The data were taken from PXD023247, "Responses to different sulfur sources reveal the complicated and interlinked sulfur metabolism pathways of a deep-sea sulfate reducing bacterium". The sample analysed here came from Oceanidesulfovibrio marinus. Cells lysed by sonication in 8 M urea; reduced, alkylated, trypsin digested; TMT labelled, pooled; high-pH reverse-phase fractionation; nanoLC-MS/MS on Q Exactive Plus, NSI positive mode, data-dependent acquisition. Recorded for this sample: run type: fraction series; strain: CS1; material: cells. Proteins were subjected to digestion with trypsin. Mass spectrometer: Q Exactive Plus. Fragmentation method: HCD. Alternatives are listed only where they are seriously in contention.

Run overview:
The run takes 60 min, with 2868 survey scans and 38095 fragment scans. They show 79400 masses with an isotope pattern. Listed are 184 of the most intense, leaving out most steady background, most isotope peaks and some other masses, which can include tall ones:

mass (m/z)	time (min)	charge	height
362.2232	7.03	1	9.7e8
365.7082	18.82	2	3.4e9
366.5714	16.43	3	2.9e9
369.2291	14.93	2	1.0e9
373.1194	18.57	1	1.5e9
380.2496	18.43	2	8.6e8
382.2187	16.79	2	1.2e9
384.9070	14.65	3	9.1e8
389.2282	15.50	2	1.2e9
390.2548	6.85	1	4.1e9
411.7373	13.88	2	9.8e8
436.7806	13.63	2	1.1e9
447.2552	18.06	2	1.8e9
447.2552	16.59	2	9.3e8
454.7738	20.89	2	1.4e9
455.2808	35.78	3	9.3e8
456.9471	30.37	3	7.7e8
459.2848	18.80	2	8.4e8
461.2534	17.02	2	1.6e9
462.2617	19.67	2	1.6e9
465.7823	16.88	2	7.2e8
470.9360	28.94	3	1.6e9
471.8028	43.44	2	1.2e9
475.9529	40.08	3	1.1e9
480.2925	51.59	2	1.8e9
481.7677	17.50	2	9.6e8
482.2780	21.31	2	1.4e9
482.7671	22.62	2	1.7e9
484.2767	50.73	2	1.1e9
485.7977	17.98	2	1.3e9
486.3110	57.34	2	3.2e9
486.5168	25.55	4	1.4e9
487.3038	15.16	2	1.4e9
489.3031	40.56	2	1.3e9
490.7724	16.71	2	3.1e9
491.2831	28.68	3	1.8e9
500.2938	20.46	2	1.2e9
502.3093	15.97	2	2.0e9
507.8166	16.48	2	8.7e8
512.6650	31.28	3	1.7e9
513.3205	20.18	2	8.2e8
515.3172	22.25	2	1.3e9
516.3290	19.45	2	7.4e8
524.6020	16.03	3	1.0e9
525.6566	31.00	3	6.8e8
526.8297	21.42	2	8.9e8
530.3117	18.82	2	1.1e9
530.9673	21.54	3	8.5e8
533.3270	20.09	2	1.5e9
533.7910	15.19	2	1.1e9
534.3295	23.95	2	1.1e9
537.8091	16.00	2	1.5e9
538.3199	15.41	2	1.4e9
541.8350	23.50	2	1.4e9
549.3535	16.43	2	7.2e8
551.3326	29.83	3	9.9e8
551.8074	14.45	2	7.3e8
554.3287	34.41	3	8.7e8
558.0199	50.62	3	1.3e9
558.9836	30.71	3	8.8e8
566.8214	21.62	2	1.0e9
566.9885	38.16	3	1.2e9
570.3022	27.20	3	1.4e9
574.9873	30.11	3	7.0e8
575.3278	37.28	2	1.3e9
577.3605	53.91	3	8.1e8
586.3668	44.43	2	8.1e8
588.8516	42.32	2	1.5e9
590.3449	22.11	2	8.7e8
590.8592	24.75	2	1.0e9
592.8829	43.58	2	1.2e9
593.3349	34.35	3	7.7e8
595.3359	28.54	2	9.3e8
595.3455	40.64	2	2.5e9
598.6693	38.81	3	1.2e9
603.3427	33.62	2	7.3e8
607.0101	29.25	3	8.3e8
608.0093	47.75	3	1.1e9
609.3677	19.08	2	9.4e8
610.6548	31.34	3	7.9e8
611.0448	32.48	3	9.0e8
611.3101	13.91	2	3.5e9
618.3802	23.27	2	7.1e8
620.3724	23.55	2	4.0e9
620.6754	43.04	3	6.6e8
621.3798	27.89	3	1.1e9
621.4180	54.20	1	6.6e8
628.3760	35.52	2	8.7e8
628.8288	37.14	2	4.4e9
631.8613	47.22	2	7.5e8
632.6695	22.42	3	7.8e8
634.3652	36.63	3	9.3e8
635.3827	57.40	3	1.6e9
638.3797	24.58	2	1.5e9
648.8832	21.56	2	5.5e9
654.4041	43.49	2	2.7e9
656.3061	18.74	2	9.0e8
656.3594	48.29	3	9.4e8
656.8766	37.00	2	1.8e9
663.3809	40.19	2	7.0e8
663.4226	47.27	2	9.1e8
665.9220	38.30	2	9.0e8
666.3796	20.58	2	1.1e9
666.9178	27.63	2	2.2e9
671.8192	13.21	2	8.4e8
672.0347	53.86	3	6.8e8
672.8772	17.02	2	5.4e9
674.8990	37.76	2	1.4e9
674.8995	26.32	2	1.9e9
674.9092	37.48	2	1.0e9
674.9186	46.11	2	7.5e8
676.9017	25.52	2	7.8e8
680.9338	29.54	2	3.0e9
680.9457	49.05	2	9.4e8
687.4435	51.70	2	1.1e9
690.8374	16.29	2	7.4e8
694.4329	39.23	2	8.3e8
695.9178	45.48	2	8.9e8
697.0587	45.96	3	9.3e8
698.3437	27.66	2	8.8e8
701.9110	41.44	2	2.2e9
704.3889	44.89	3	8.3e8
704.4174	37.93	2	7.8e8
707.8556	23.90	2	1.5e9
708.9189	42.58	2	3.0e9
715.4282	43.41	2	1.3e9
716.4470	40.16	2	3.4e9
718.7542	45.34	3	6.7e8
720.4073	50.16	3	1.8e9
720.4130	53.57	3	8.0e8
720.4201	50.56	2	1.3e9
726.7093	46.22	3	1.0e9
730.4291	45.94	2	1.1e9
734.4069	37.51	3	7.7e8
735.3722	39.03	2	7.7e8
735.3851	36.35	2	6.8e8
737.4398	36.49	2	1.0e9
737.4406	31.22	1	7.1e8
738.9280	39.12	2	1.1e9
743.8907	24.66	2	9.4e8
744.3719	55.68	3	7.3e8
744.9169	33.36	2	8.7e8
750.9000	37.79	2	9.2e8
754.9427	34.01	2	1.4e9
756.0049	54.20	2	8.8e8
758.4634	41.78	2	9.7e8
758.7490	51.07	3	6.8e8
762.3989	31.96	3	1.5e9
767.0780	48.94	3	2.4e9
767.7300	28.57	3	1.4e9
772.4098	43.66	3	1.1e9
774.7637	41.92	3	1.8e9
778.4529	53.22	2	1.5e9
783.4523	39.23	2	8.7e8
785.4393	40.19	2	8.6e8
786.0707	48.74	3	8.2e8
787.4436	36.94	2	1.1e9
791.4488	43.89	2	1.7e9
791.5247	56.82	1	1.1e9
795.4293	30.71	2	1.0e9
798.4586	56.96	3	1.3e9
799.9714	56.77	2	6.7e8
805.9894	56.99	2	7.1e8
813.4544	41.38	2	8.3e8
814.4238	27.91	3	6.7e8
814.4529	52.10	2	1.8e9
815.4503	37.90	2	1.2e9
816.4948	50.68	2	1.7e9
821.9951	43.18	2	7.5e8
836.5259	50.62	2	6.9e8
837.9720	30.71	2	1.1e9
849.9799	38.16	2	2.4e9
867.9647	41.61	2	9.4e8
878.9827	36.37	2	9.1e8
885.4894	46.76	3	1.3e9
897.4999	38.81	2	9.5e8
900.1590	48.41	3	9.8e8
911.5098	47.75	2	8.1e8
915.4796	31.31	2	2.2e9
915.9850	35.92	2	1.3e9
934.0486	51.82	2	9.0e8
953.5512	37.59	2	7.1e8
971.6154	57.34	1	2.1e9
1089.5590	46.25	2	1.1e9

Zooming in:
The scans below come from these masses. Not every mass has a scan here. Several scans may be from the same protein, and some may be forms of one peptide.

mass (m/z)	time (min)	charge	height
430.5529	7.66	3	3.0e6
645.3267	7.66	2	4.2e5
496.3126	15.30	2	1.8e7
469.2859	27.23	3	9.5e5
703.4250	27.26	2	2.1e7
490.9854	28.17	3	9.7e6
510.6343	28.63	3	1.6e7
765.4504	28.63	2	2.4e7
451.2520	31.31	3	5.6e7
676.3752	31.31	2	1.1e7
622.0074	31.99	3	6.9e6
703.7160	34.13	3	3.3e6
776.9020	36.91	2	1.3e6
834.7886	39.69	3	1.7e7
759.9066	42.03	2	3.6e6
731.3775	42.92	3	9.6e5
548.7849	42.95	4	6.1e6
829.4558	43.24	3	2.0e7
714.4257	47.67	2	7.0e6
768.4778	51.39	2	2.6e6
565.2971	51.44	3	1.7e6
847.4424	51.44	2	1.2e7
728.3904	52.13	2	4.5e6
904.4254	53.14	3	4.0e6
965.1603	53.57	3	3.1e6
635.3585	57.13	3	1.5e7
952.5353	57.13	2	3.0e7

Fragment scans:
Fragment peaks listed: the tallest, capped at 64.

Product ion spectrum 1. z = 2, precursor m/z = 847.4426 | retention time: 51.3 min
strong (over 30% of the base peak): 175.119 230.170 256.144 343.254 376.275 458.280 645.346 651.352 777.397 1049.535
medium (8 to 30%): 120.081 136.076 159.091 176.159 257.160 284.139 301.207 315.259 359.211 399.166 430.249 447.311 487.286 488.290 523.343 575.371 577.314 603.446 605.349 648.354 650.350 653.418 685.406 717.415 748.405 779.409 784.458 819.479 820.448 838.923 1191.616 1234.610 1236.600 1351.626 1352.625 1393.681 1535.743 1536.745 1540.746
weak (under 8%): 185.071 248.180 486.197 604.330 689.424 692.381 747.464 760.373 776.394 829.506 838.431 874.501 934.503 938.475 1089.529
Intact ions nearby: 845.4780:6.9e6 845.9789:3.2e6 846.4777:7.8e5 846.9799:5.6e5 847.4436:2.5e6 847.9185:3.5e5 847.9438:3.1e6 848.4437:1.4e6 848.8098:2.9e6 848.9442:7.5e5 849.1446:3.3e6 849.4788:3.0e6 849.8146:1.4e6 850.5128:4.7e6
Ions assigned:
175.119: y1 +R
645.346: y6
760.373: y7 +D
1089.529: y10 +SLE
1236.600: y11 +F
1351.626: y12 +D
343.254: b1 +(+229.16)-I
458.280: b2 +D
605.349: b3 +F
692.381: b4 +S
934.503: b6 +LE
1049.535: b7 +D
1234.610: b10 +AGG
257.160: y2-NH3
315.259: a1
838.431: p-H2O²⁺
838.923: p-NH3²⁺
120.081: imm F
159.091: imm W
230.170: cleaved tag
1352.625: y12 M+1
Interpretation: (+229.16)-IDFSLEDAGGWVR (very strong, 99%)
From: asparagine synthase (glutamine-hydrolyzing) (DQK91_14100, A0A6P1ZE60)

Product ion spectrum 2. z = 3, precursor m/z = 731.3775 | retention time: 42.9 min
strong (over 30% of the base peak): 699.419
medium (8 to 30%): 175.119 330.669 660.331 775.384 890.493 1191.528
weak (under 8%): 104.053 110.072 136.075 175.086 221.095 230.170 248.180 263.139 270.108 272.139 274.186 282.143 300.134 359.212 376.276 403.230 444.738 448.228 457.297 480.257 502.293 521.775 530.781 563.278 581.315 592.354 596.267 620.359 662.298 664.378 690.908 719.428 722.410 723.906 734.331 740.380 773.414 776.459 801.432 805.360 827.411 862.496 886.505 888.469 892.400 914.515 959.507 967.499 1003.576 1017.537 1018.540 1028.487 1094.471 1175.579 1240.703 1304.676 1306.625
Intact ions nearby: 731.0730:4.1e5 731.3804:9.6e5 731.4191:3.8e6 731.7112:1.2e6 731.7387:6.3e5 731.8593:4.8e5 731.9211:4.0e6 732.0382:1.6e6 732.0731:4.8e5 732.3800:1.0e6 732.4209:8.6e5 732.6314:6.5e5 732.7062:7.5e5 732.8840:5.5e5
Ions assigned:
175.119: y1 +R
563.278: y4 +HNH
282.143: y4²⁺
660.331: y5 +P
330.669: y5²⁺
773.414: y6 +L
886.505: y7 +L
1017.537: y8 +M
662.298: b4
775.384: b5 +I
888.469: b6 +I
959.507: b7 +A
1175.579: b9 +TD
1306.625: b10 +M
104.053: imm M
110.072: imm H
230.170: cleaved tag
Interpretation: (+229.16)-MGEDIIATDMLLPHNHR (very strong, 99%)
From: Molybdopterin molybdenumtransferase (E8L03_13745, A0ABX6NH19)

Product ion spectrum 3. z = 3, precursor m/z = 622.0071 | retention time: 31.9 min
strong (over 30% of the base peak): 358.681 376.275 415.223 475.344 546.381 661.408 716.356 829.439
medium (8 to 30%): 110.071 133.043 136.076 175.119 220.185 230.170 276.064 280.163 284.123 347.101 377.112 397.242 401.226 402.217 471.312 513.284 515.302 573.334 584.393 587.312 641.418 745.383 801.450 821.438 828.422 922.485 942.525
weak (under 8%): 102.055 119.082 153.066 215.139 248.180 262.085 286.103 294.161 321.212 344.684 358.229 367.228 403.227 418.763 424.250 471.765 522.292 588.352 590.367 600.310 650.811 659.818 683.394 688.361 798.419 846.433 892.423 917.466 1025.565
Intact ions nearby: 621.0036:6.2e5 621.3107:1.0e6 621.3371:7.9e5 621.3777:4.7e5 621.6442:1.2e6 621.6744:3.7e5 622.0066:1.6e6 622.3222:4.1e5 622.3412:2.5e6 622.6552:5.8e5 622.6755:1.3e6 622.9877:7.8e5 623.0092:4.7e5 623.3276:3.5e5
Ions assigned:
376.275: y1 +K(+229.16)
475.344: y2 +V
546.381: y3 +A
661.408: y4 +D
821.438: y5 +C(+57.02)
922.485: y6 +T
367.228: b1 +(+229.16)-H
424.250: b2 +G
587.312: b3 +Y
294.161: b3²⁺
716.356: b4 +E
358.681: b4²⁺
829.439: b5 +L
415.223: b5²⁺
942.525: b6 +L
471.765: b6²⁺
522.292: b7²⁺ +T
659.818: b9²⁺ +C(+57.02)D
402.217: y5-H2O²⁺
1025.565: b7-H2O
513.284: b7-H2O²⁺
650.811: b9-H2O²⁺
215.139: int(LT)
262.085: int(TC(+57.02))
276.064: int(C(+57.02)D)
347.101: int(C(+57.02)DA)
377.112: int(TC(+57.02)D)
102.055: imm E
110.071: imm H
133.043: imm C(cam)
136.076: imm Y
230.170: cleaved tag
Interpretation: (+229.16)-HGYELLTC(+57.02)DAVK(+229.16) (very strong, 99%)
From: asparagine synthase (glutamine-hydrolyzing) (DQK91_14100, A0A6P1ZE60)
Likely interfering peptide: (+229.16)-QLLGC(+57.02)TAM(+15.99)GDAVVER (3+, m/z 622.32): y1 175.119, y3 403.227, b2 471.312, y5 573.334, b3 584.393, b4 641.418, y6 688.361, y7 745.383, b5 801.450, y8 892.423

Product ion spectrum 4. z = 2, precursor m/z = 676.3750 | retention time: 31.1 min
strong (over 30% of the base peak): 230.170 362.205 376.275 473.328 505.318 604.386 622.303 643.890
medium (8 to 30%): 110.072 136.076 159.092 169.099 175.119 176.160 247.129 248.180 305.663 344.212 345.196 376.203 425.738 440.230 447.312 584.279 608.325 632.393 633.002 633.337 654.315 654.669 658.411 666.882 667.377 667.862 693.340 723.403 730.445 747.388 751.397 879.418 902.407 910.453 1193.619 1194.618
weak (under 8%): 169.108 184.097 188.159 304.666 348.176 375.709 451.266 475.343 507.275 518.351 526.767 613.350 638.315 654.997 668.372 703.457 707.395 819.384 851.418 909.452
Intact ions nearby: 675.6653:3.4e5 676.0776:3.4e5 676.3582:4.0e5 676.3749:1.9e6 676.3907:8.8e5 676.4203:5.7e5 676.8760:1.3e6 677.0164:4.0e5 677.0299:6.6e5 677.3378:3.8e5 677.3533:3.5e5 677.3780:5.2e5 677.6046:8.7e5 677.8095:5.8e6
Ions assigned:
376.275: y1 +K(+229.16)
473.328: y2 +P
730.445: y4 +AW
344.212: b1 +(+229.16)-N
507.275: b2 +Y
622.303: b3 +D
693.340: b4 +A
879.418: b5 +W
851.418: a5
667.862: p-NH3²⁺
136.076: imm Y
159.092: imm W
230.170: cleaved tag
Interpretation: (+229.16)-NYDAWPK(+229.16) (very strong, 99%)
From: asparagine synthase (glutamine-hydrolyzing) (DQK91_14100, A0A6P1ZE60)

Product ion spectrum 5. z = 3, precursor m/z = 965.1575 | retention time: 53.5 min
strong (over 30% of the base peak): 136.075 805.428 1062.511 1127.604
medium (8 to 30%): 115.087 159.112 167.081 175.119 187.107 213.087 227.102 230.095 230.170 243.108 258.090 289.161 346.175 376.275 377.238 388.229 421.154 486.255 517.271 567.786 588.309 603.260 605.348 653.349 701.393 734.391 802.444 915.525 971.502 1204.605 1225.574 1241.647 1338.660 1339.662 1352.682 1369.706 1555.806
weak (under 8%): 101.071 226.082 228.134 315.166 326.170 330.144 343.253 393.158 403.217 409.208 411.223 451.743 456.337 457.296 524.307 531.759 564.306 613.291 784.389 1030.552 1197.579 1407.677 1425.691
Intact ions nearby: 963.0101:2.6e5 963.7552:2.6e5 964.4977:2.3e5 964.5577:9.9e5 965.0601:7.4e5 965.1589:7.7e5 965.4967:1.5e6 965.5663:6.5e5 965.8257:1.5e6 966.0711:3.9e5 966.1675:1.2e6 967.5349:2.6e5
Ions assigned:
175.119: y1 +R
289.161: y2 +N
388.229: y3 +V
517.271: y4 +E
588.309: y5 +A
701.393: y6 +I
802.444: y7 +T
915.525: y8 +L
1030.552: y9 +D
1127.604: y10 +P
564.306: y10²⁺
1241.647: y11 +N
1369.706: y12 +Q
1555.806: y14 +SV
343.253: b1 +(+229.16)-L
605.348: b3 +FD
734.391: b4 +E
805.428: b5 +A
1062.511: b7 +PC(+57.02)
1225.574: b8 +Y
1338.660: b9 +I
1425.691: b10 +S
1352.682: y12-NH3
1407.677: b10-H2O
1197.579: a8
159.112: int(SV-CO)
187.107: int(SV)
213.087: int(PD)
228.134: int(VQ)
230.095: int(PC(+57.02)-CO)
243.108: int(QN)
258.090: int(PC(+57.02))
315.166: int(SVQ)
326.170: int(PDL)
421.154: int(PC(+57.02)Y)
101.071: imm Q
136.075: imm Y
230.170: cleaved tag
1339.662: b9 M+1
Interpretation: (+229.16)-LFDEAPC(+57.02)YISVQNPDLTIAEVNR (very strong, 99%)
From: histidine kinase (E8L03_04990, A0ABX6NEU9)

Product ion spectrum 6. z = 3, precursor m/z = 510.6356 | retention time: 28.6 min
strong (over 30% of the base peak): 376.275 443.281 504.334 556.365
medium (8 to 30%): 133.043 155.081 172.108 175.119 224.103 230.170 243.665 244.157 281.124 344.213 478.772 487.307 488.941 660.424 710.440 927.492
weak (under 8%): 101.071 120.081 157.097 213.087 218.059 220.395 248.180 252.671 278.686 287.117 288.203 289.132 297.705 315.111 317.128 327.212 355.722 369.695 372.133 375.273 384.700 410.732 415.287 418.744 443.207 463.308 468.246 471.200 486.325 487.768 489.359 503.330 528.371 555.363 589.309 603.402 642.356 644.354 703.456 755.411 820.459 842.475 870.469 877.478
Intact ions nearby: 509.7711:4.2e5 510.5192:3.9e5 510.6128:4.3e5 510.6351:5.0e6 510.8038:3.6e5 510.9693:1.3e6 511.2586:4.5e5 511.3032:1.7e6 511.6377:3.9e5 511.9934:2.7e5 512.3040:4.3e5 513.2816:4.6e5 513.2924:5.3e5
Ions assigned:
376.275: y1 +K(+229.16)
504.334: y2 +Q
252.671: y2²⁺
603.402: y3 +V
660.424: y4 +G
820.459: y5 +C(+57.02)
410.732: y5²⁺
877.478: y6 +G
487.768: y7²⁺ +P
344.213: b1 +(+229.16)-N
443.281: b2 +V
556.365: b3 +L
710.440: b5 +PG
870.469: b6 +C(+57.02)
927.492: b7 +G
486.325: y2-H2O
487.307: y2-NH3
244.157: y2-NH3²⁺
415.287: a2
528.371: a3
842.475: a6
155.081: int(PG)
157.097: int(GV)
218.059: int(GC(+57.02))
315.111: int(PGC(+57.02))
317.128: int(C(+57.02)GV)
372.133: int(PGC(+57.02)G)
471.200: int(PGC(+57.02)GV)
101.071: imm Q
133.043: imm C(cam)
230.170: cleaved tag
Interpretation: (+229.16)-NVLPGC(+57.02)GVQK(+229.16) (very strong, 99%)
From: asparagine synthase (glutamine-hydrolyzing) (DQK91_14100, A0A6P1ZE60)

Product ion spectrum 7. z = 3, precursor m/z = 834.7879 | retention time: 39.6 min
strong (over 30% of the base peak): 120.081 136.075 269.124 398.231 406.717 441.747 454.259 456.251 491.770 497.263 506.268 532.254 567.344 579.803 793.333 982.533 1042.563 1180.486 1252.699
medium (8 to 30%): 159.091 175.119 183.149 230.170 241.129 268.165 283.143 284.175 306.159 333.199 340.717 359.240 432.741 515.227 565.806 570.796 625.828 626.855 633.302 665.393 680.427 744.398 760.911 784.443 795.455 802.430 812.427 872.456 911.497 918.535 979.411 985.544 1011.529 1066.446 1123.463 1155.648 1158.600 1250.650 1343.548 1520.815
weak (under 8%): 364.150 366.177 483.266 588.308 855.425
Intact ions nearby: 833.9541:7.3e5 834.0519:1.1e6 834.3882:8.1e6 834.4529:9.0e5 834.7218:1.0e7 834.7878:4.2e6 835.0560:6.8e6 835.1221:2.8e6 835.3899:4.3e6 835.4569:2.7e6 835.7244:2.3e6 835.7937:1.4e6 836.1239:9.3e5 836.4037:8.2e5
Ions assigned:
175.119: y1 +R
359.240: y3 +LA
588.308: y5 +ND
744.398: y7 +GV
872.456: y8 +Q
985.544: y9 +I
1042.563: y10 +G
1155.648: y11 +L
1252.699: y12 +P
626.855: y12²⁺
1520.815: y15 +PGN
760.911: y15²⁺
665.393: b4
333.199: b4²⁺
812.427: b5 +M(+15.99)
406.717: b5²⁺
911.497: b6 +V
456.251: b6²⁺
982.533: b7 +A
491.770: b7²⁺
1250.650: b10 +PGN
625.828: b10²⁺
855.425: y8-NH3
918.535: b7-CH4SO
268.165: int(VAP)
269.124: int(PGN)
366.177: int(PGNP)
230.170: cleaved tag
Interpretation: (+229.16)-HQGLM(+15.99)VAPGNPLGIQGVNDLAR (very strong, 99%)
From: Molybdopterin molybdenumtransferase (E8L03_13745, A0ABX6NH19)
Likely interfering peptide: (+229.16)-SHIIDSEFYGGSWC(+57.02)TPEMR (3+, m/z 834.39): y2 306.159, b2 454.259, y4 532.254, b3 567.344, y5 633.302, b4 680.427, y6 793.333, b5 795.455, y7 979.411, b7 1011.529, y8 1066.446, y9 1123.463, b8 1158.600, y10 1180.486, y11 1343.548

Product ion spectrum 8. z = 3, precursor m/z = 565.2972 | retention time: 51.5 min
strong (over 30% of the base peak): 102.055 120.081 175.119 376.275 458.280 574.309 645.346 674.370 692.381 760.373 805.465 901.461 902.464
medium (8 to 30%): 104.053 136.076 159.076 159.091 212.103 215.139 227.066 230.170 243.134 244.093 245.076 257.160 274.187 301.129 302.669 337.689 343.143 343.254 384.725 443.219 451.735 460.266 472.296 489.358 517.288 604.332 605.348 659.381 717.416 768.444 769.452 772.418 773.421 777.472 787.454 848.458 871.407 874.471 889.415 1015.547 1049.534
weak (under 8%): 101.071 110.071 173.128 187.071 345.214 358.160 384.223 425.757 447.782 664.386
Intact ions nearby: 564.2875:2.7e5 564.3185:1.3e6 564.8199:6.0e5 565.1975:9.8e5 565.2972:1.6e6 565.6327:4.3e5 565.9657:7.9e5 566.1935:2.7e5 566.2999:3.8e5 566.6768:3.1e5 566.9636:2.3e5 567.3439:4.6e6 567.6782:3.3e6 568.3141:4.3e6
Same neutral mass as scan 1, at another charge and at about the same time. The peaks in common include scan 1's b1, b2, b3, b4, b7, y1, y6 and y7.
Ions assigned:
175.119: y1 +R
274.187: y2 +V
460.266: y3 +W
517.288: y4 +G
574.309: y5 +G
645.346: y6 +A
760.373: y7 +D
889.415: y8 +E
343.254: b1 +(+229.16)-I
458.280: b2 +D
605.348: b3 +F
692.381: b4 +S
805.465: b5 +L
1049.534: b7 +ED
257.160: y2-NH3
871.407: y8-H2O
674.370: b4-H2O
787.454: b5-H2O
664.386: a4
777.472: a5
159.076: int(DA-CO)
187.071: int(DA)
215.139: int(LE-CO)
227.066: int(ED-H2O)
243.134: int(LE)
244.093: int(DAG)
245.076: int(ED)
301.129: int(GGW)
358.160: int(LED)
102.055: imm E
120.081: imm F
159.091: imm W
230.170: cleaved tag
Interpretation: (+229.16)-IDFSLEDAGGWVR (very strong, 99%)
From: asparagine synthase (glutamine-hydrolyzing) (DQK91_14100, A0A6P1ZE60)

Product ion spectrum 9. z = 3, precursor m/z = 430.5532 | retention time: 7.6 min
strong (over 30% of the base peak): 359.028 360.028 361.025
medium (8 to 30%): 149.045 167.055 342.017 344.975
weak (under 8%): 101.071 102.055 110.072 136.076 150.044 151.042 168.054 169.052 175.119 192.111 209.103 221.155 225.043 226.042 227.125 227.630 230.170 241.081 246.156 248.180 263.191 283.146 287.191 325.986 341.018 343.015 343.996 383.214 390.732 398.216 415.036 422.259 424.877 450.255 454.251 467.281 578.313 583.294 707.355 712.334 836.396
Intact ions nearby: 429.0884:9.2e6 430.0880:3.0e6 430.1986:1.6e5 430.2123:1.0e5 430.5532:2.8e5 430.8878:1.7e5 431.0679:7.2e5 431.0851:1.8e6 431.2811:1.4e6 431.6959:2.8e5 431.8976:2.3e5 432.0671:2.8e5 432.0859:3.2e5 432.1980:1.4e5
Ions assigned:
175.119: y1 +R
246.156: y2 +A
383.214: y3 +H
192.111: y3²⁺
454.251: y4 +A
227.630: y4²⁺
583.294: y5 +E
712.334: y6 +E
287.191: b1 +(+229.16)-G
450.255: b2 +Y
578.313: b3 +Q
707.355: b4 +E
836.396: b5 +E
283.146: y5-H2O²⁺
422.259: a2
424.877: p-NH3³⁺
101.071: imm Q
102.055: imm E
110.072: imm H
136.076: imm Y
230.170: cleaved tag
Interpretation: (+229.16)-GYQEEAHAR (very strong, 99%)
From: asparagine synthase (glutamine-hydrolyzing) (DQK91_14100, A0A6P1ZE60)

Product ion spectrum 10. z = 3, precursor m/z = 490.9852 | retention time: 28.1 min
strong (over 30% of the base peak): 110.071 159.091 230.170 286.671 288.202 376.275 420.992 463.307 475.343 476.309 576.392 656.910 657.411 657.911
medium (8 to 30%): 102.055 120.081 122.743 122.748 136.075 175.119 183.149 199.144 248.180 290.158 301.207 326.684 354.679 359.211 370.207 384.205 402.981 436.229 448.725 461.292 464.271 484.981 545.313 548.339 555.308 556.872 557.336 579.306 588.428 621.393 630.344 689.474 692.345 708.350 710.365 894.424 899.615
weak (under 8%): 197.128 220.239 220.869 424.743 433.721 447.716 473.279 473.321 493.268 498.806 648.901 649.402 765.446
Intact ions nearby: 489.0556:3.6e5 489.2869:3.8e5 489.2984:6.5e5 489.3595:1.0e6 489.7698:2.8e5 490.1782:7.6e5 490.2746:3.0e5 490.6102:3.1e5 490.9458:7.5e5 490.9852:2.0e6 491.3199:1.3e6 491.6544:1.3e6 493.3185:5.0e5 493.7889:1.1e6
Ions assigned:
376.275: y1 +K(+229.16)
475.343: y2 +V
588.428: y3 +L
689.474: y4 +T
899.615: y6 +PL
556.872: y8²⁺ +GR
359.211: b1 +(+229.16)-E
286.671: b3²⁺ +GR
498.806: b7²⁺
548.339: b8²⁺ +V
555.308: b3-NH3
326.684: b4-NH3²⁺
765.446: b5-NH3
484.981: p-H2O³⁺
102.055: imm E
230.170: cleaved tag
Interpretation: (+229.16)-EGRPLTLVK(+229.16) (very strong, 99%)
From: Molybdopterin molybdenumtransferase (E8L03_13745, A0ABX6NH19)

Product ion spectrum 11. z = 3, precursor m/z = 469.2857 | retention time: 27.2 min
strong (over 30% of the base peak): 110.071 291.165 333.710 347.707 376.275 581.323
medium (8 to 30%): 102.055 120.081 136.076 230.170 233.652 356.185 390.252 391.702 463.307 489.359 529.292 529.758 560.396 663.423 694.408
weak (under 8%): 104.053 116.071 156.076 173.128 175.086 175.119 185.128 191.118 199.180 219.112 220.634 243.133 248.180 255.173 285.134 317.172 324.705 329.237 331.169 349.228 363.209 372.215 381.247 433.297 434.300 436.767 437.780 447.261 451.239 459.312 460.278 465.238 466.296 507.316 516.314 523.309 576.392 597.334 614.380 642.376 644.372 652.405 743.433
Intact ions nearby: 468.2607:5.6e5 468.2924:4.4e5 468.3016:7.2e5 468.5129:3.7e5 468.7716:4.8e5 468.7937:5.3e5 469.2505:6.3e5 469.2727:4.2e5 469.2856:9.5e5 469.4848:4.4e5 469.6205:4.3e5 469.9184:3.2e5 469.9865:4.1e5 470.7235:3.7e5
Ions assigned:
376.275: y1 +K(+229.16)
463.307: y2 +S
576.392: y3 +L
663.423: y4 +S
529.292: b4
642.376: b5 +I
614.380: a5
230.170: cleaved tag
Interpretation: (+229.16)-GAGNITSLSK(+229.16) (very strong, 99%)
From: Molybdopterin molybdenumtransferase (E8L03_13745, A0ABX6NH19)

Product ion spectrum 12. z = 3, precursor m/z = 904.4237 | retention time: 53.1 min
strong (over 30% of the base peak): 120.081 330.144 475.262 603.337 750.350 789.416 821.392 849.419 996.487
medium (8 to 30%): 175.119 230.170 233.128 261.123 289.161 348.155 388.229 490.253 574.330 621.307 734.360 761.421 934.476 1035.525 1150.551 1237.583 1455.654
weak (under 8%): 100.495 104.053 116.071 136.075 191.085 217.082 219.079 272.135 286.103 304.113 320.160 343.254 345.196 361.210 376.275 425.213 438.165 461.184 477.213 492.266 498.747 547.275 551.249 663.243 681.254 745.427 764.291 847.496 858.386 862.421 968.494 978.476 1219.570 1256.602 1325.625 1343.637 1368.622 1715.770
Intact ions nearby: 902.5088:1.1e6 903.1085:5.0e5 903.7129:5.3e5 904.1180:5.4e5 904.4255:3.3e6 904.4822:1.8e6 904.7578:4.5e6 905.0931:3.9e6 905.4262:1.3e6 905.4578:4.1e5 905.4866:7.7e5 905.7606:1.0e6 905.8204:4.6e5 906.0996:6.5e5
Ions assigned:
175.119: y1 +R
289.161: y2 +N
388.229: y3 +V
475.262: y4 +S
574.330: y5 +V
734.360: y6 +C(+57.02)
821.392: y7 +S
934.476: y8 +L
1035.525: y9 +T
1150.551: y10 +D
1237.583: y11 +S
1368.622: y12 +M
1455.654: y13 +S
1715.770: y15 +PY
858.386: y15²⁺
345.196: b1 +(+229.16)-D
492.266: b2 +F
621.307: b3 +E
750.350: b4 +E
849.419: b5 +V
996.487: b6 +F
1256.602: b8 +PY
1343.637: b9 +S
272.135: y2-NH3
1219.570: y11-H2O
978.476: b6-H2O
1325.625: b9-H2O
968.494: a6
191.085: int(SM-CO)
217.082: int(DT)
219.079: int(SM)
233.128: int(PY-CO)
261.123: int(PY)
286.103: int(SDT-H2O)
304.113: int(SDT)
330.144: int(PYS-H2O)
348.155: int(PYS)
681.254: int(PYSMSD)
104.053: imm M
120.081: imm F
136.075: imm Y
230.170: cleaved tag
Interpretation: (+229.16)-DFEEVFPYSMSDTLSC(+57.02)VSVNR (very strong, 99%)
From: asparagine synthase (glutamine-hydrolyzing) (DQK91_14100, A0A6P1ZE60)

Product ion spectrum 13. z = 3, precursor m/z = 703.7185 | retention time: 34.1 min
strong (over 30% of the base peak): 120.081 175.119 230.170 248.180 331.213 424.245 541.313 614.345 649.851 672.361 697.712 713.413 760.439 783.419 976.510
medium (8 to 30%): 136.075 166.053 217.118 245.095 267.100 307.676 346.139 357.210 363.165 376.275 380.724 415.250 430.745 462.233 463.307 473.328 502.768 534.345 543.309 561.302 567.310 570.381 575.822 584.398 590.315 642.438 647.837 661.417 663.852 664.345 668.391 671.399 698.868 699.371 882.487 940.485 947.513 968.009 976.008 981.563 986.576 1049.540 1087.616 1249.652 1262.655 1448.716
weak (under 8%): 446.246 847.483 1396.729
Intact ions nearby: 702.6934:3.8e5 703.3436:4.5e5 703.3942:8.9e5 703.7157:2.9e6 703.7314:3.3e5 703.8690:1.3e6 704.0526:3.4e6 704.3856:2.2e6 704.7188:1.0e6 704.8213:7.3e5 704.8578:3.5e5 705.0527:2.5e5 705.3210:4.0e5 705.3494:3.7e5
Ions assigned:
175.119: y1 +R
661.417: y3 +K(+229.16)E
331.213: y3²⁺
847.483: y5 +AD
424.245: y5²⁺
1049.540: y7 +SD
1249.652: y9 +SL
1396.729: y10 +F
698.868: y10²⁺
543.309: b4
614.345: b5 +A
713.413: b6 +V
947.513: b8 +FS
1262.655: b11 +LSD
1448.716: b13 +AD
968.009: b15²⁺ +K(+229.16)E
697.712: p-H2O³⁺
120.081: imm F
230.170: cleaved tag
699.371: y10²⁺ M+1
Interpretation: (+229.16)-GAANAVFSLSDADK(+229.16)ER (very strong, 99%)
From: Hydroxyectoine utilization dehydratase EutB (eutB, A0ABX6NH56)

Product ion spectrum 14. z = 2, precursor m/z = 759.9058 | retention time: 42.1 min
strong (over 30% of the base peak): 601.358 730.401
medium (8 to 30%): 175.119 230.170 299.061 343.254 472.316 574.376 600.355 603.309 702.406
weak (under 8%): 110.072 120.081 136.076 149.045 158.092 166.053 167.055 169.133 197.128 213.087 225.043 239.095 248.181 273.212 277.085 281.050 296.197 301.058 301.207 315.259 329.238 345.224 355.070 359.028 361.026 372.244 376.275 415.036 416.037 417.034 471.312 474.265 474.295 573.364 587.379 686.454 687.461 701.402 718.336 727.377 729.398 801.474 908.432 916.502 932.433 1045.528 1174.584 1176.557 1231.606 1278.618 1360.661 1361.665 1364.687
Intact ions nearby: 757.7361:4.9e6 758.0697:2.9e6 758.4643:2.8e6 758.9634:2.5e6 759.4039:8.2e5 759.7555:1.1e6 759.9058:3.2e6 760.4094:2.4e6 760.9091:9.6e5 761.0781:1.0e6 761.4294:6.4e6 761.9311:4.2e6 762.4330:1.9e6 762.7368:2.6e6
Ions assigned:
175.119: y1 +R
345.224: y3 +GI
474.265: y4 +E
603.309: y5 +E
718.336: y6 +D
932.433: y8 +VD
1176.557: y10 +ML
343.254: b1 +(+229.16)-L
474.295: b2 +M
587.379: b3 +L
686.454: b4 +V
801.474: b5 +D
916.502: b6 +D
1174.584: b8 +EE
1231.606: b9 +G
158.092: y1-NH3
315.259: a1
230.170: cleaved tag
Interpretation: (+229.16)-LMLVDDEEGIR (very strong, 99%)
From: histidine kinase (E8L03_04990, A0ABX6NEU9)

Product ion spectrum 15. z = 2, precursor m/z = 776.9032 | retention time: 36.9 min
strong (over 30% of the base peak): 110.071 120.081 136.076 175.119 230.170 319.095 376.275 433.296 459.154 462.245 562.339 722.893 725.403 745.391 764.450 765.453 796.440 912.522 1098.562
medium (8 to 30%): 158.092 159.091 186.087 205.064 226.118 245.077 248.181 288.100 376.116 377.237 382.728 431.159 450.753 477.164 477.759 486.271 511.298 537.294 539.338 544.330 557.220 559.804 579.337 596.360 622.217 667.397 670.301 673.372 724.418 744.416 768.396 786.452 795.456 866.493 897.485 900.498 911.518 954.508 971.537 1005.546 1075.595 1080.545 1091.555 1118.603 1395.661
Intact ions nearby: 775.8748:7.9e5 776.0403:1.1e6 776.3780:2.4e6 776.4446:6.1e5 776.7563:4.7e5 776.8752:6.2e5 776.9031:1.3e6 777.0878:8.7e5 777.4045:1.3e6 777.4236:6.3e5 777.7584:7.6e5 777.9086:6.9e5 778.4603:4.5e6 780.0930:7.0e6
Ions assigned:
175.119: y1 +R
462.245: y3 +WT
377.237: b1 +(+229.16)-F
1091.555: b8
158.092: y1-NH3
579.337: a3
768.396: p-NH3²⁺
120.081: imm F
159.091: imm W
230.170: cleaved tag
Interpretation: (+229.16)-FTEGQAIDWTR (very weak, 35%)
From: asparagine synthase (glutamine-hydrolyzing) (DQK91_14100, A0A6P1ZE60), if the peptide is right

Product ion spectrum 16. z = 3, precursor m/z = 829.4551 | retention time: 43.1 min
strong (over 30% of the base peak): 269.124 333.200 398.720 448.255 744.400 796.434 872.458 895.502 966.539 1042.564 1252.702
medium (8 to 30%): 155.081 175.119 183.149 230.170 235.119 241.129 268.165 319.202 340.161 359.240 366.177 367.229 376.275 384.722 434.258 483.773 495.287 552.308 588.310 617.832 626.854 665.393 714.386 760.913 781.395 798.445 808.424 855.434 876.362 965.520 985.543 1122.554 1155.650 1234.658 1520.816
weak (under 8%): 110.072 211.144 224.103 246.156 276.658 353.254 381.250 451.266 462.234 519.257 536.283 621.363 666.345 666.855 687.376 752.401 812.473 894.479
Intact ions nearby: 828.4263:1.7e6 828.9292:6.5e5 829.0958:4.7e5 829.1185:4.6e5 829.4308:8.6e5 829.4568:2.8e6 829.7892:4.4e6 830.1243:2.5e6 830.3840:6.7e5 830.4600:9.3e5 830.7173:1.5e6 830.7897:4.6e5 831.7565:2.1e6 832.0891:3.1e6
Against scan 7, the neutral mass is about 16.00 Da lighter. Shared peaks include that scan's y8, y9, y10, y11, y12, y12²⁺, y15 and y15²⁺. Moved by the same mass, divided by the ion's charge: that scan's b5 to 796.434, b5²⁺ to 398.720, b6 to 895.502, b6²⁺ to 448.255, b7 to 966.539.
Ions assigned:
175.119: y1 +R
246.156: y2 +A
359.240: y3 +L
588.310: y5 +ND
687.376: y6 +V
744.400: y7 +G
872.458: y8 +Q
985.543: y9 +I
1042.564: y10 +G
1155.650: y11 +L
1252.702: y12 +P
626.854: y12²⁺
1520.816: y15 +PGN
760.913: y15²⁺
367.229: b1 +(+229.16)-H
495.287: b2 +Q
552.308: b3 +G
276.658: b3²⁺
665.393: b4 +L
333.200: b4²⁺
796.434: b5 +M
398.720: b5²⁺
895.502: b6 +V
448.255: b6²⁺
966.539: b7 +A
483.773: b7²⁺
1234.658: b10 +PGN
617.832: b10²⁺
855.434: y8-NH3
752.401: y15-NH3²⁺
714.386: b12-NH3²⁺
155.081: int(PG)
183.149: int(PL-CO)
211.144: int(PL)
268.165: int(VAP)
269.124: int(PGN)
340.161: int(APGN)
366.177: int(PGNP)
381.250: int(PLGI)
536.283: int(PGNPLG)
110.072: imm H
230.170: cleaved tag
Interpretation: (+229.16)-HQGLMVAPGNPLGIQGVNDLAR (very strong, 99%)
From: Molybdopterin molybdenumtransferase (E8L03_13745, A0ABX6NH19)

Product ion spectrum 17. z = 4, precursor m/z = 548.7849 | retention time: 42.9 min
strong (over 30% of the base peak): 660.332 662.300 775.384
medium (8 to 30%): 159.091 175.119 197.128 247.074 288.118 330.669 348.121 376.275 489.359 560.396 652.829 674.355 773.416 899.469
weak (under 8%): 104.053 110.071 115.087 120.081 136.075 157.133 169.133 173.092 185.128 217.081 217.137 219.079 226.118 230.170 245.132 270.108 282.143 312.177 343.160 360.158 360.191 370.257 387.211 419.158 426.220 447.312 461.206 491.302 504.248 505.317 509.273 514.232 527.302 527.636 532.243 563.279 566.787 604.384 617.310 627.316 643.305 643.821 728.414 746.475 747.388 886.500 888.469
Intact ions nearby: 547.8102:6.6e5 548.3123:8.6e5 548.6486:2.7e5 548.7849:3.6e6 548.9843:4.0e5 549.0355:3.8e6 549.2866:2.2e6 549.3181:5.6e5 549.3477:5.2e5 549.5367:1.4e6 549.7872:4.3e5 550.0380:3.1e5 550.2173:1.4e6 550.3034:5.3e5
The same neutral mass as scan 2, at another charge and at about the same time. Shared peaks include scan 2's b6, y1, y4, y4²⁺, y5, y5²⁺, y6 and y7.
Ions assigned:
175.119: y1 +R
312.177: y2 +H
426.220: y3 +N
563.279: y4 +H
282.143: y4²⁺
660.332: y5 +P
330.669: y5²⁺
773.416: y6 +L
387.211: y6²⁺
886.500: y7 +L
509.273: y8²⁺ +M
566.787: y9²⁺ +D
617.310: y10²⁺ +T
652.829: y11²⁺ +A
662.300: b4
775.384: b5 +I
888.469: b6 +I
643.305: y5-NH3
643.821: y11-H2O²⁺
747.388: a5
157.133: int(IA-CO)
173.092: int(AT)
185.128: int(IA)
217.081: int(TD)
217.137: int(ML-CO)
219.079: int(DM-CO)
245.132: int(ML)
247.074: int(DM)
270.108: int(ATD-H2O)
288.118: int(ATD)
348.121: int(TDM)
360.158: int(DML)
419.158: int(ATDM)
461.206: int(TDML)
104.053: imm M
110.071: imm H
230.170: cleaved tag
Interpretation: (+229.16)-MGEDIIATDMLLPHNHR (very strong, 99%)
From: Molybdopterin molybdenumtransferase (E8L03_13745, A0ABX6NH19)

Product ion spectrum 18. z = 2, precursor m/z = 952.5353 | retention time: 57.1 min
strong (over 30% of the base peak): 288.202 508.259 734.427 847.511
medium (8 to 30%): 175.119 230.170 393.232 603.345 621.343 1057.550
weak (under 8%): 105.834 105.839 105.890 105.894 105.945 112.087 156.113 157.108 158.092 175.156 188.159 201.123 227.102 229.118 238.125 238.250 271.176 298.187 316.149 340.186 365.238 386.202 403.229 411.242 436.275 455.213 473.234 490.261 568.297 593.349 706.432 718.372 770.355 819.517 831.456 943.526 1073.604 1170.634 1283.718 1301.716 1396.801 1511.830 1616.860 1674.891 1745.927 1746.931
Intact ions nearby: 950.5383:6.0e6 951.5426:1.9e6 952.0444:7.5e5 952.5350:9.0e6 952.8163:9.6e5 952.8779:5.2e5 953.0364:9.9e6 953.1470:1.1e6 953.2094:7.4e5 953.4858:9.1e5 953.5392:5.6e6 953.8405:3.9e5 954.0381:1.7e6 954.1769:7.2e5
Ions assigned:
175.119: y1 +R
288.202: y2 +L
403.229: y3 +D
490.261: y4 +S
603.345: y5 +L
718.372: y6 +D
831.456: y7 +L
1057.550: y9 +PE
1170.634: y10 +I
1283.718: y11 +I
1396.801: y12 +L
1511.830: y13 +D
393.232: b1 +(+229.16)-Y
508.259: b2 +D
621.343: b3 +L
734.427: b4 +I
847.511: b5 +I
1073.604: b7 +PE
1301.716: b9 +LD
1616.860: b12 +LSD
157.108: y1-H2O
158.092: y1-NH3
271.176: y2-NH3
386.202: y3-NH3
473.234: y4-NH3
365.238: a1
593.349: a3
706.432: a4
819.517: a5
943.526: p-H2O²⁺
201.123: int(LS)
227.102: int(PE)
229.118: int(DL)
316.149: int(DLS)
340.186: int(IPE)
455.213: int(PELD)
568.297: int(PELDL)
112.087: imm R-NH3
230.170: cleaved tag
Interpretation: (+229.16)-YDLIIPELDLSDLR (very strong, 99%)
From: Molybdopterin molybdenumtransferase (E8L03_13745, A0ABX6NH19)

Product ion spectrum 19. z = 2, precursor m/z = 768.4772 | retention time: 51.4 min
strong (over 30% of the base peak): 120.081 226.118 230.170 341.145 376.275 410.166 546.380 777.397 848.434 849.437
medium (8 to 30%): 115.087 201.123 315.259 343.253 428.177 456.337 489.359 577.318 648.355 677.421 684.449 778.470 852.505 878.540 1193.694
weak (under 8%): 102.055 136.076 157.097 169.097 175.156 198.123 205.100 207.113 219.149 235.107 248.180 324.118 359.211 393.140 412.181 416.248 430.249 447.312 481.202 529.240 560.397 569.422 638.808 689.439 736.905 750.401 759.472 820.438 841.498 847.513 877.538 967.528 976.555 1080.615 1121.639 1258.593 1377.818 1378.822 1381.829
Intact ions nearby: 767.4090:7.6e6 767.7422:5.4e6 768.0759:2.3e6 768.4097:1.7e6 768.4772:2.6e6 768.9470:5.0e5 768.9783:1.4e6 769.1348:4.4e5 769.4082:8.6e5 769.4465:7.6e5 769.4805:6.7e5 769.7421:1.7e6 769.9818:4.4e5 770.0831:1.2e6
Ions assigned:
376.275: y1 +K(+229.16)
447.312: y2 +A
560.397: y3 +L
689.439: y4 +E
852.505: y5 +Y
967.528: y6 +D
1080.615: y7 +L
1193.694: y8 +L
343.253: b1 +(+229.16)-I
456.337: b2 +L
569.422: b3 +L
684.449: b4 +D
847.513: b5 +Y
976.555: b6 +E
315.259: a1
759.472: p-H2O²⁺
102.055: imm E
136.076: imm Y
230.170: cleaved tag
Interpretation: (+229.16)-ILLDYELAK(+229.16) (very strong, 99%)
From: Molybdopterin molybdenumtransferase (E8L03_13745, A0ABX6NH19)
Likely interfering peptide: (+229.16)-EAFAEAPQDSFVTMGIK(+229.16) (3+, m/z 767.07): b2 430.249, y2 489.359, y3 546.380, b3 577.318, b4 648.355, y4 677.421, b5 777.397, y5 778.470, b6 848.434, y6 877.538

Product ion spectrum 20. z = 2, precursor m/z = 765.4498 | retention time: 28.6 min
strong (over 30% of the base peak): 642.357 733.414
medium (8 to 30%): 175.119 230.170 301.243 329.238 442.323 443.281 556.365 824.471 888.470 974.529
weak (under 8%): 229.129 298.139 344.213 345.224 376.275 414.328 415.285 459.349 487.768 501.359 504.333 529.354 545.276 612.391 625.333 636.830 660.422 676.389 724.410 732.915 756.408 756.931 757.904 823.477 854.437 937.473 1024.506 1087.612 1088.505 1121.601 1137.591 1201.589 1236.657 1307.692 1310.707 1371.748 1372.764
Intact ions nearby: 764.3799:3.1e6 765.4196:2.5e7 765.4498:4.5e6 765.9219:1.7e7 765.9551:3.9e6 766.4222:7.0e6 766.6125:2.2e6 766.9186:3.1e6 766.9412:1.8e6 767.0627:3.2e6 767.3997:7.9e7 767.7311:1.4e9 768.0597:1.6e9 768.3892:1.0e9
Same neutral mass as scan 6, in a different charge state and at about the same time. Shared peaks include that scan's b1, b2, b3, y1, y2, y4 and y7²⁺.
Ions assigned:
376.275: y1 +K(+229.16)
504.333: y2 +Q
660.422: y4 +GV
974.529: y7 +PGC(+57.02)
487.768: y7²⁺
1087.612: y8 +L
344.213: b1 +(+229.16)-N
443.281: b2 +V
556.365: b3 +L
1137.591: b9-NH3
415.285: a2
756.931: p-NH3²⁺
230.170: cleaved tag
Interpretation: (+229.16)-NVLPGC(+57.02)GVQK(+229.16) (very strong, 99%)
From: asparagine synthase (glutamine-hydrolyzing) (DQK91_14100, A0A6P1ZE60)
Likely interfering peptide: (+229.16)-VISM(+15.99)PDPAEVAR (2+, m/z 765.41): y1 175.119, y3 345.224, b2 442.323, b3 529.354, y6 642.357, b4 676.389, y8 854.437, b6 888.470, y10 1088.505, y11 1201.589

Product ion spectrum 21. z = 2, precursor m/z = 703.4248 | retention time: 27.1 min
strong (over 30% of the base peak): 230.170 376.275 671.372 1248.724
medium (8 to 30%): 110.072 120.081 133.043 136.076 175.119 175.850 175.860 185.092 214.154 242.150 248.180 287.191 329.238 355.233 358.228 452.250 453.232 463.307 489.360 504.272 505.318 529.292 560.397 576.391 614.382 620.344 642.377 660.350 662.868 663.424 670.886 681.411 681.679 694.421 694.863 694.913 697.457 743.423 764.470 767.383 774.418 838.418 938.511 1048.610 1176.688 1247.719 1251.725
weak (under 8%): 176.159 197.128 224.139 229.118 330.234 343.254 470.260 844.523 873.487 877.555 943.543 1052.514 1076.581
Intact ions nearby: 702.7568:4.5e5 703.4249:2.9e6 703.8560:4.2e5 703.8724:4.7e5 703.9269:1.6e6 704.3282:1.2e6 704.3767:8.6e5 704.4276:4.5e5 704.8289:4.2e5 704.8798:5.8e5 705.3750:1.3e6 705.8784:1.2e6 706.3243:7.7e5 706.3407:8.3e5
Same neutral mass as scan 11, in a different charge state and at about the same time. Recurring here: that scan's b4, b5, y1, y2, y3 and y4.
Ions assigned:
376.275: y1 +K(+229.16)
463.307: y2 +S
576.391: y3 +L
663.424: y4 +S
764.470: y5 +T
877.555: y6 +I
1048.610: y8 +GN
287.191: b1 +(+229.16)-G
358.228: b2 +A
529.292: b4 +GN
642.377: b5 +I
743.423: b6 +T
943.543: b8 +SL
330.234: a2
614.382: a5
694.421: p-H2O²⁺
694.913: p-NH3²⁺
230.170: cleaved tag
Interpretation: (+229.16)-GAGNITSLSK(+229.16) (very strong, 99%)
From: Molybdopterin molybdenumtransferase (E8L03_13745, A0ABX6NH19)

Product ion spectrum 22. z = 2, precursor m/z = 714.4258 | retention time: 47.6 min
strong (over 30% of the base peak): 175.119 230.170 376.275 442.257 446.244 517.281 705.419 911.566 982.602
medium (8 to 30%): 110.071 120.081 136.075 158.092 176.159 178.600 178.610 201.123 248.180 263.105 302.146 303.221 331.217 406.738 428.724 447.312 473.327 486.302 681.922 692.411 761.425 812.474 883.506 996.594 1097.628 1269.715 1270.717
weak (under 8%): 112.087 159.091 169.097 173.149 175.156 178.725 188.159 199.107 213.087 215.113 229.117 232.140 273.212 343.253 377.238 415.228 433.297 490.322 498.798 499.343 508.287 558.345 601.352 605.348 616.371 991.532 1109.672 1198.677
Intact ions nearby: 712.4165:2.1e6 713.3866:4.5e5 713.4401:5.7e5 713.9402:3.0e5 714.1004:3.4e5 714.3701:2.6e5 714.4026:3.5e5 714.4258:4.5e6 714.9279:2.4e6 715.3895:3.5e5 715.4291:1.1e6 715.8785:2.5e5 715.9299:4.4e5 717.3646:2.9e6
Ions assigned:
175.119: y1 +R
232.140: y2 +G
616.371: y6
911.566: y9 +PVV
982.602: y10 +A
1097.628: y11 +D
331.217: b1 +(+229.16)-T
446.244: b2 +D
517.281: b3 +A
812.474: b6 +PVV
883.506: b7 +A
996.594: b8 +L
1109.672: b9 +L
158.092: y1-NH3
215.113: y2-NH3
302.146: y3-NH3
415.228: y4-NH3
303.221: a1
705.419: p-H2O²⁺
169.097: int(AP)
201.123: int(LS)
112.087: imm R-NH3
230.170: cleaved tag
Interpretation: (+229.16)-TDAPVVALLSGR (very strong, 99%)
From: Hydroxyectoine utilization dehydratase EutB (eutB, A0ABX6NH56)

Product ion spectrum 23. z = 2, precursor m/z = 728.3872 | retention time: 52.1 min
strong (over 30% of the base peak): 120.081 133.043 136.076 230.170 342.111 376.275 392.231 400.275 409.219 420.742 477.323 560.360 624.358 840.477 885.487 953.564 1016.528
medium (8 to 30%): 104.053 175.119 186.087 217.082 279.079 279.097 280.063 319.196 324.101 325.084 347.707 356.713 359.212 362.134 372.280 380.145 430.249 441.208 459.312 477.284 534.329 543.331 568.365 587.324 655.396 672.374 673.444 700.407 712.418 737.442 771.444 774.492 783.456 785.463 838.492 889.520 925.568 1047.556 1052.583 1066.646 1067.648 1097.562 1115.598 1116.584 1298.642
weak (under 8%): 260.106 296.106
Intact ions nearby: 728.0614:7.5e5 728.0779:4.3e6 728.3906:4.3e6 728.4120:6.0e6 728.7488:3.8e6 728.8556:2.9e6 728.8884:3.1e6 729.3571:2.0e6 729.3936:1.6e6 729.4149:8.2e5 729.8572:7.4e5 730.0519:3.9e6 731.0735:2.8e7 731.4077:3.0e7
Ions assigned:
175.119: y1 +R
409.219: y3 +SF
1097.562: y9
359.212: b1 +(+229.16)-E
430.249: b2 +A
543.331: b3 +L
672.374: b4 +E
785.463: b5 +L
1047.556: b7 +FD
1116.584: b8-H2O
120.081: imm F
230.170: cleaved tag
Interpretation: (+229.16)-EALELFDSFR (very strong, 99%)
From: histidine kinase (E8L03_04990, A0ABX6NEU9)

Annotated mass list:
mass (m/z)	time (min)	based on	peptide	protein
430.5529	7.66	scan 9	(+229.16)-GYQEEAHAR	asparagine synthase (glutamine-hydrolyzing) (A0A6P1ZE60)
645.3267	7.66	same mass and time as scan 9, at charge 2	(+229.16)-GYQEEAHAR	asparagine synthase (glutamine-hydrolyzing) (A0A6P1ZE60)
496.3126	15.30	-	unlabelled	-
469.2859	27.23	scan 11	(+229.16)-GAGNITSLSK(+229.16)	Molybdopterin molybdenumtransferase (A0ABX6NH19)
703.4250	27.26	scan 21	(+229.16)-GAGNITSLSK(+229.16)	Molybdopterin molybdenumtransferase (A0ABX6NH19)
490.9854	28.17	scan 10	(+229.16)-EGRPLTLVK(+229.16)	Molybdopterin molybdenumtransferase (A0ABX6NH19)
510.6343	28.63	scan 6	(+229.16)-NVLPGC(+57.02)GVQK(+229.16)	asparagine synthase (glutamine-hydrolyzing) (A0A6P1ZE60)
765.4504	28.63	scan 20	(+229.16)-NVLPGC(+57.02)GVQK(+229.16)	asparagine synthase (glutamine-hydrolyzing) (A0A6P1ZE60)
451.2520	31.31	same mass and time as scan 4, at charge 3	(+229.16)-NYDAWPK(+229.16)	asparagine synthase (glutamine-hydrolyzing) (A0A6P1ZE60)
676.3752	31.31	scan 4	(+229.16)-NYDAWPK(+229.16)	asparagine synthase (glutamine-hydrolyzing) (A0A6P1ZE60)
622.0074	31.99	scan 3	(+229.16)-HGYELLTC(+57.02)DAVK(+229.16)	asparagine synthase (glutamine-hydrolyzing) (A0A6P1ZE60)
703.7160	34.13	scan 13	(+229.16)-GAANAVFSLSDADK(+229.16)ER	eutB
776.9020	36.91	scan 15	(+229.16)-FTEGQAIDWTR (only a guess)	asparagine synthase (glutamine-hydrolyzing) (A0A6P1ZE60), if the peptide is right
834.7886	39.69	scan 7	(+229.16)-HQGLM(+15.99)VAPGNPLGIQGVNDLAR	Molybdopterin molybdenumtransferase (A0ABX6NH19)
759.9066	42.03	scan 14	(+229.16)-LMLVDDEEGIR	histidine kinase (A0ABX6NEU9)
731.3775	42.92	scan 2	(+229.16)-MGEDIIATDMLLPHNHR	Molybdopterin molybdenumtransferase (A0ABX6NH19)
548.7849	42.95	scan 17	(+229.16)-MGEDIIATDMLLPHNHR	Molybdopterin molybdenumtransferase (A0ABX6NH19)
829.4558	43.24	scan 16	(+229.16)-HQGLMVAPGNPLGIQGVNDLAR	Molybdopterin molybdenumtransferase (A0ABX6NH19)
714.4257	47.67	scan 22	(+229.16)-TDAPVVALLSGR	eutB
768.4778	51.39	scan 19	(+229.16)-ILLDYELAK(+229.16)	Molybdopterin molybdenumtransferase (A0ABX6NH19)
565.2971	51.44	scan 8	(+229.16)-IDFSLEDAGGWVR	asparagine synthase (glutamine-hydrolyzing) (A0A6P1ZE60)
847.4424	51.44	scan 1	(+229.16)-IDFSLEDAGGWVR	asparagine synthase (glutamine-hydrolyzing) (A0A6P1ZE60)
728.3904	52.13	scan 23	(+229.16)-EALELFDSFR	histidine kinase (A0ABX6NEU9)
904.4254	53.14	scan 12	(+229.16)-DFEEVFPYSMSDTLSC(+57.02)VSVNR	asparagine synthase (glutamine-hydrolyzing) (A0A6P1ZE60)
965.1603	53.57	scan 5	(+229.16)-LFDEAPC(+57.02)YISVQNPDLTIAEVNR	histidine kinase (A0ABX6NEU9)
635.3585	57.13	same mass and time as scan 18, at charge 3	(+229.16)-YDLIIPELDLSDLR	Molybdopterin molybdenumtransferase (A0ABX6NH19)
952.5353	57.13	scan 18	(+229.16)-YDLIIPELDLSDLR	Molybdopterin molybdenumtransferase (A0ABX6NH19)

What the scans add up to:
- Scans 1, 3, 4, 6, 8, 9, 12 and 20: 6 peptides of asparagine synthase (glutamine-hydrolyzing) (DQK91_14100, A0A6P1ZE60). These scans cover residues 227-239, 372-381, 385-396, 398-406, 424-444 and 531-537 of its 595 residues. Scan 15 may belong here too.
- Scans 2, 7, 10, 11, 16, 17, 18, 19 and 21: 6 peptides of Molybdopterin molybdenumtransferase (E8L03_13745, A0ABX6NH19). These scans cover residues 81-89, 141-157, 378-387, 505-526, 542-550 and 605-618 of its 659 residues.
- Scans 5, 14 and 23: 3 peptides of histidine kinase (E8L03_04990, A0ABX6NEU9). These scans cover residues 6-16, 38-47 and 301-323 of its 651 residues.
- Scans 13 and 22: 2 peptides of Hydroxyectoine utilization dehydratase EutB (eutB, A0ABX6NH56). These scans cover residues 62-77 and 304-315 of its 336 residues.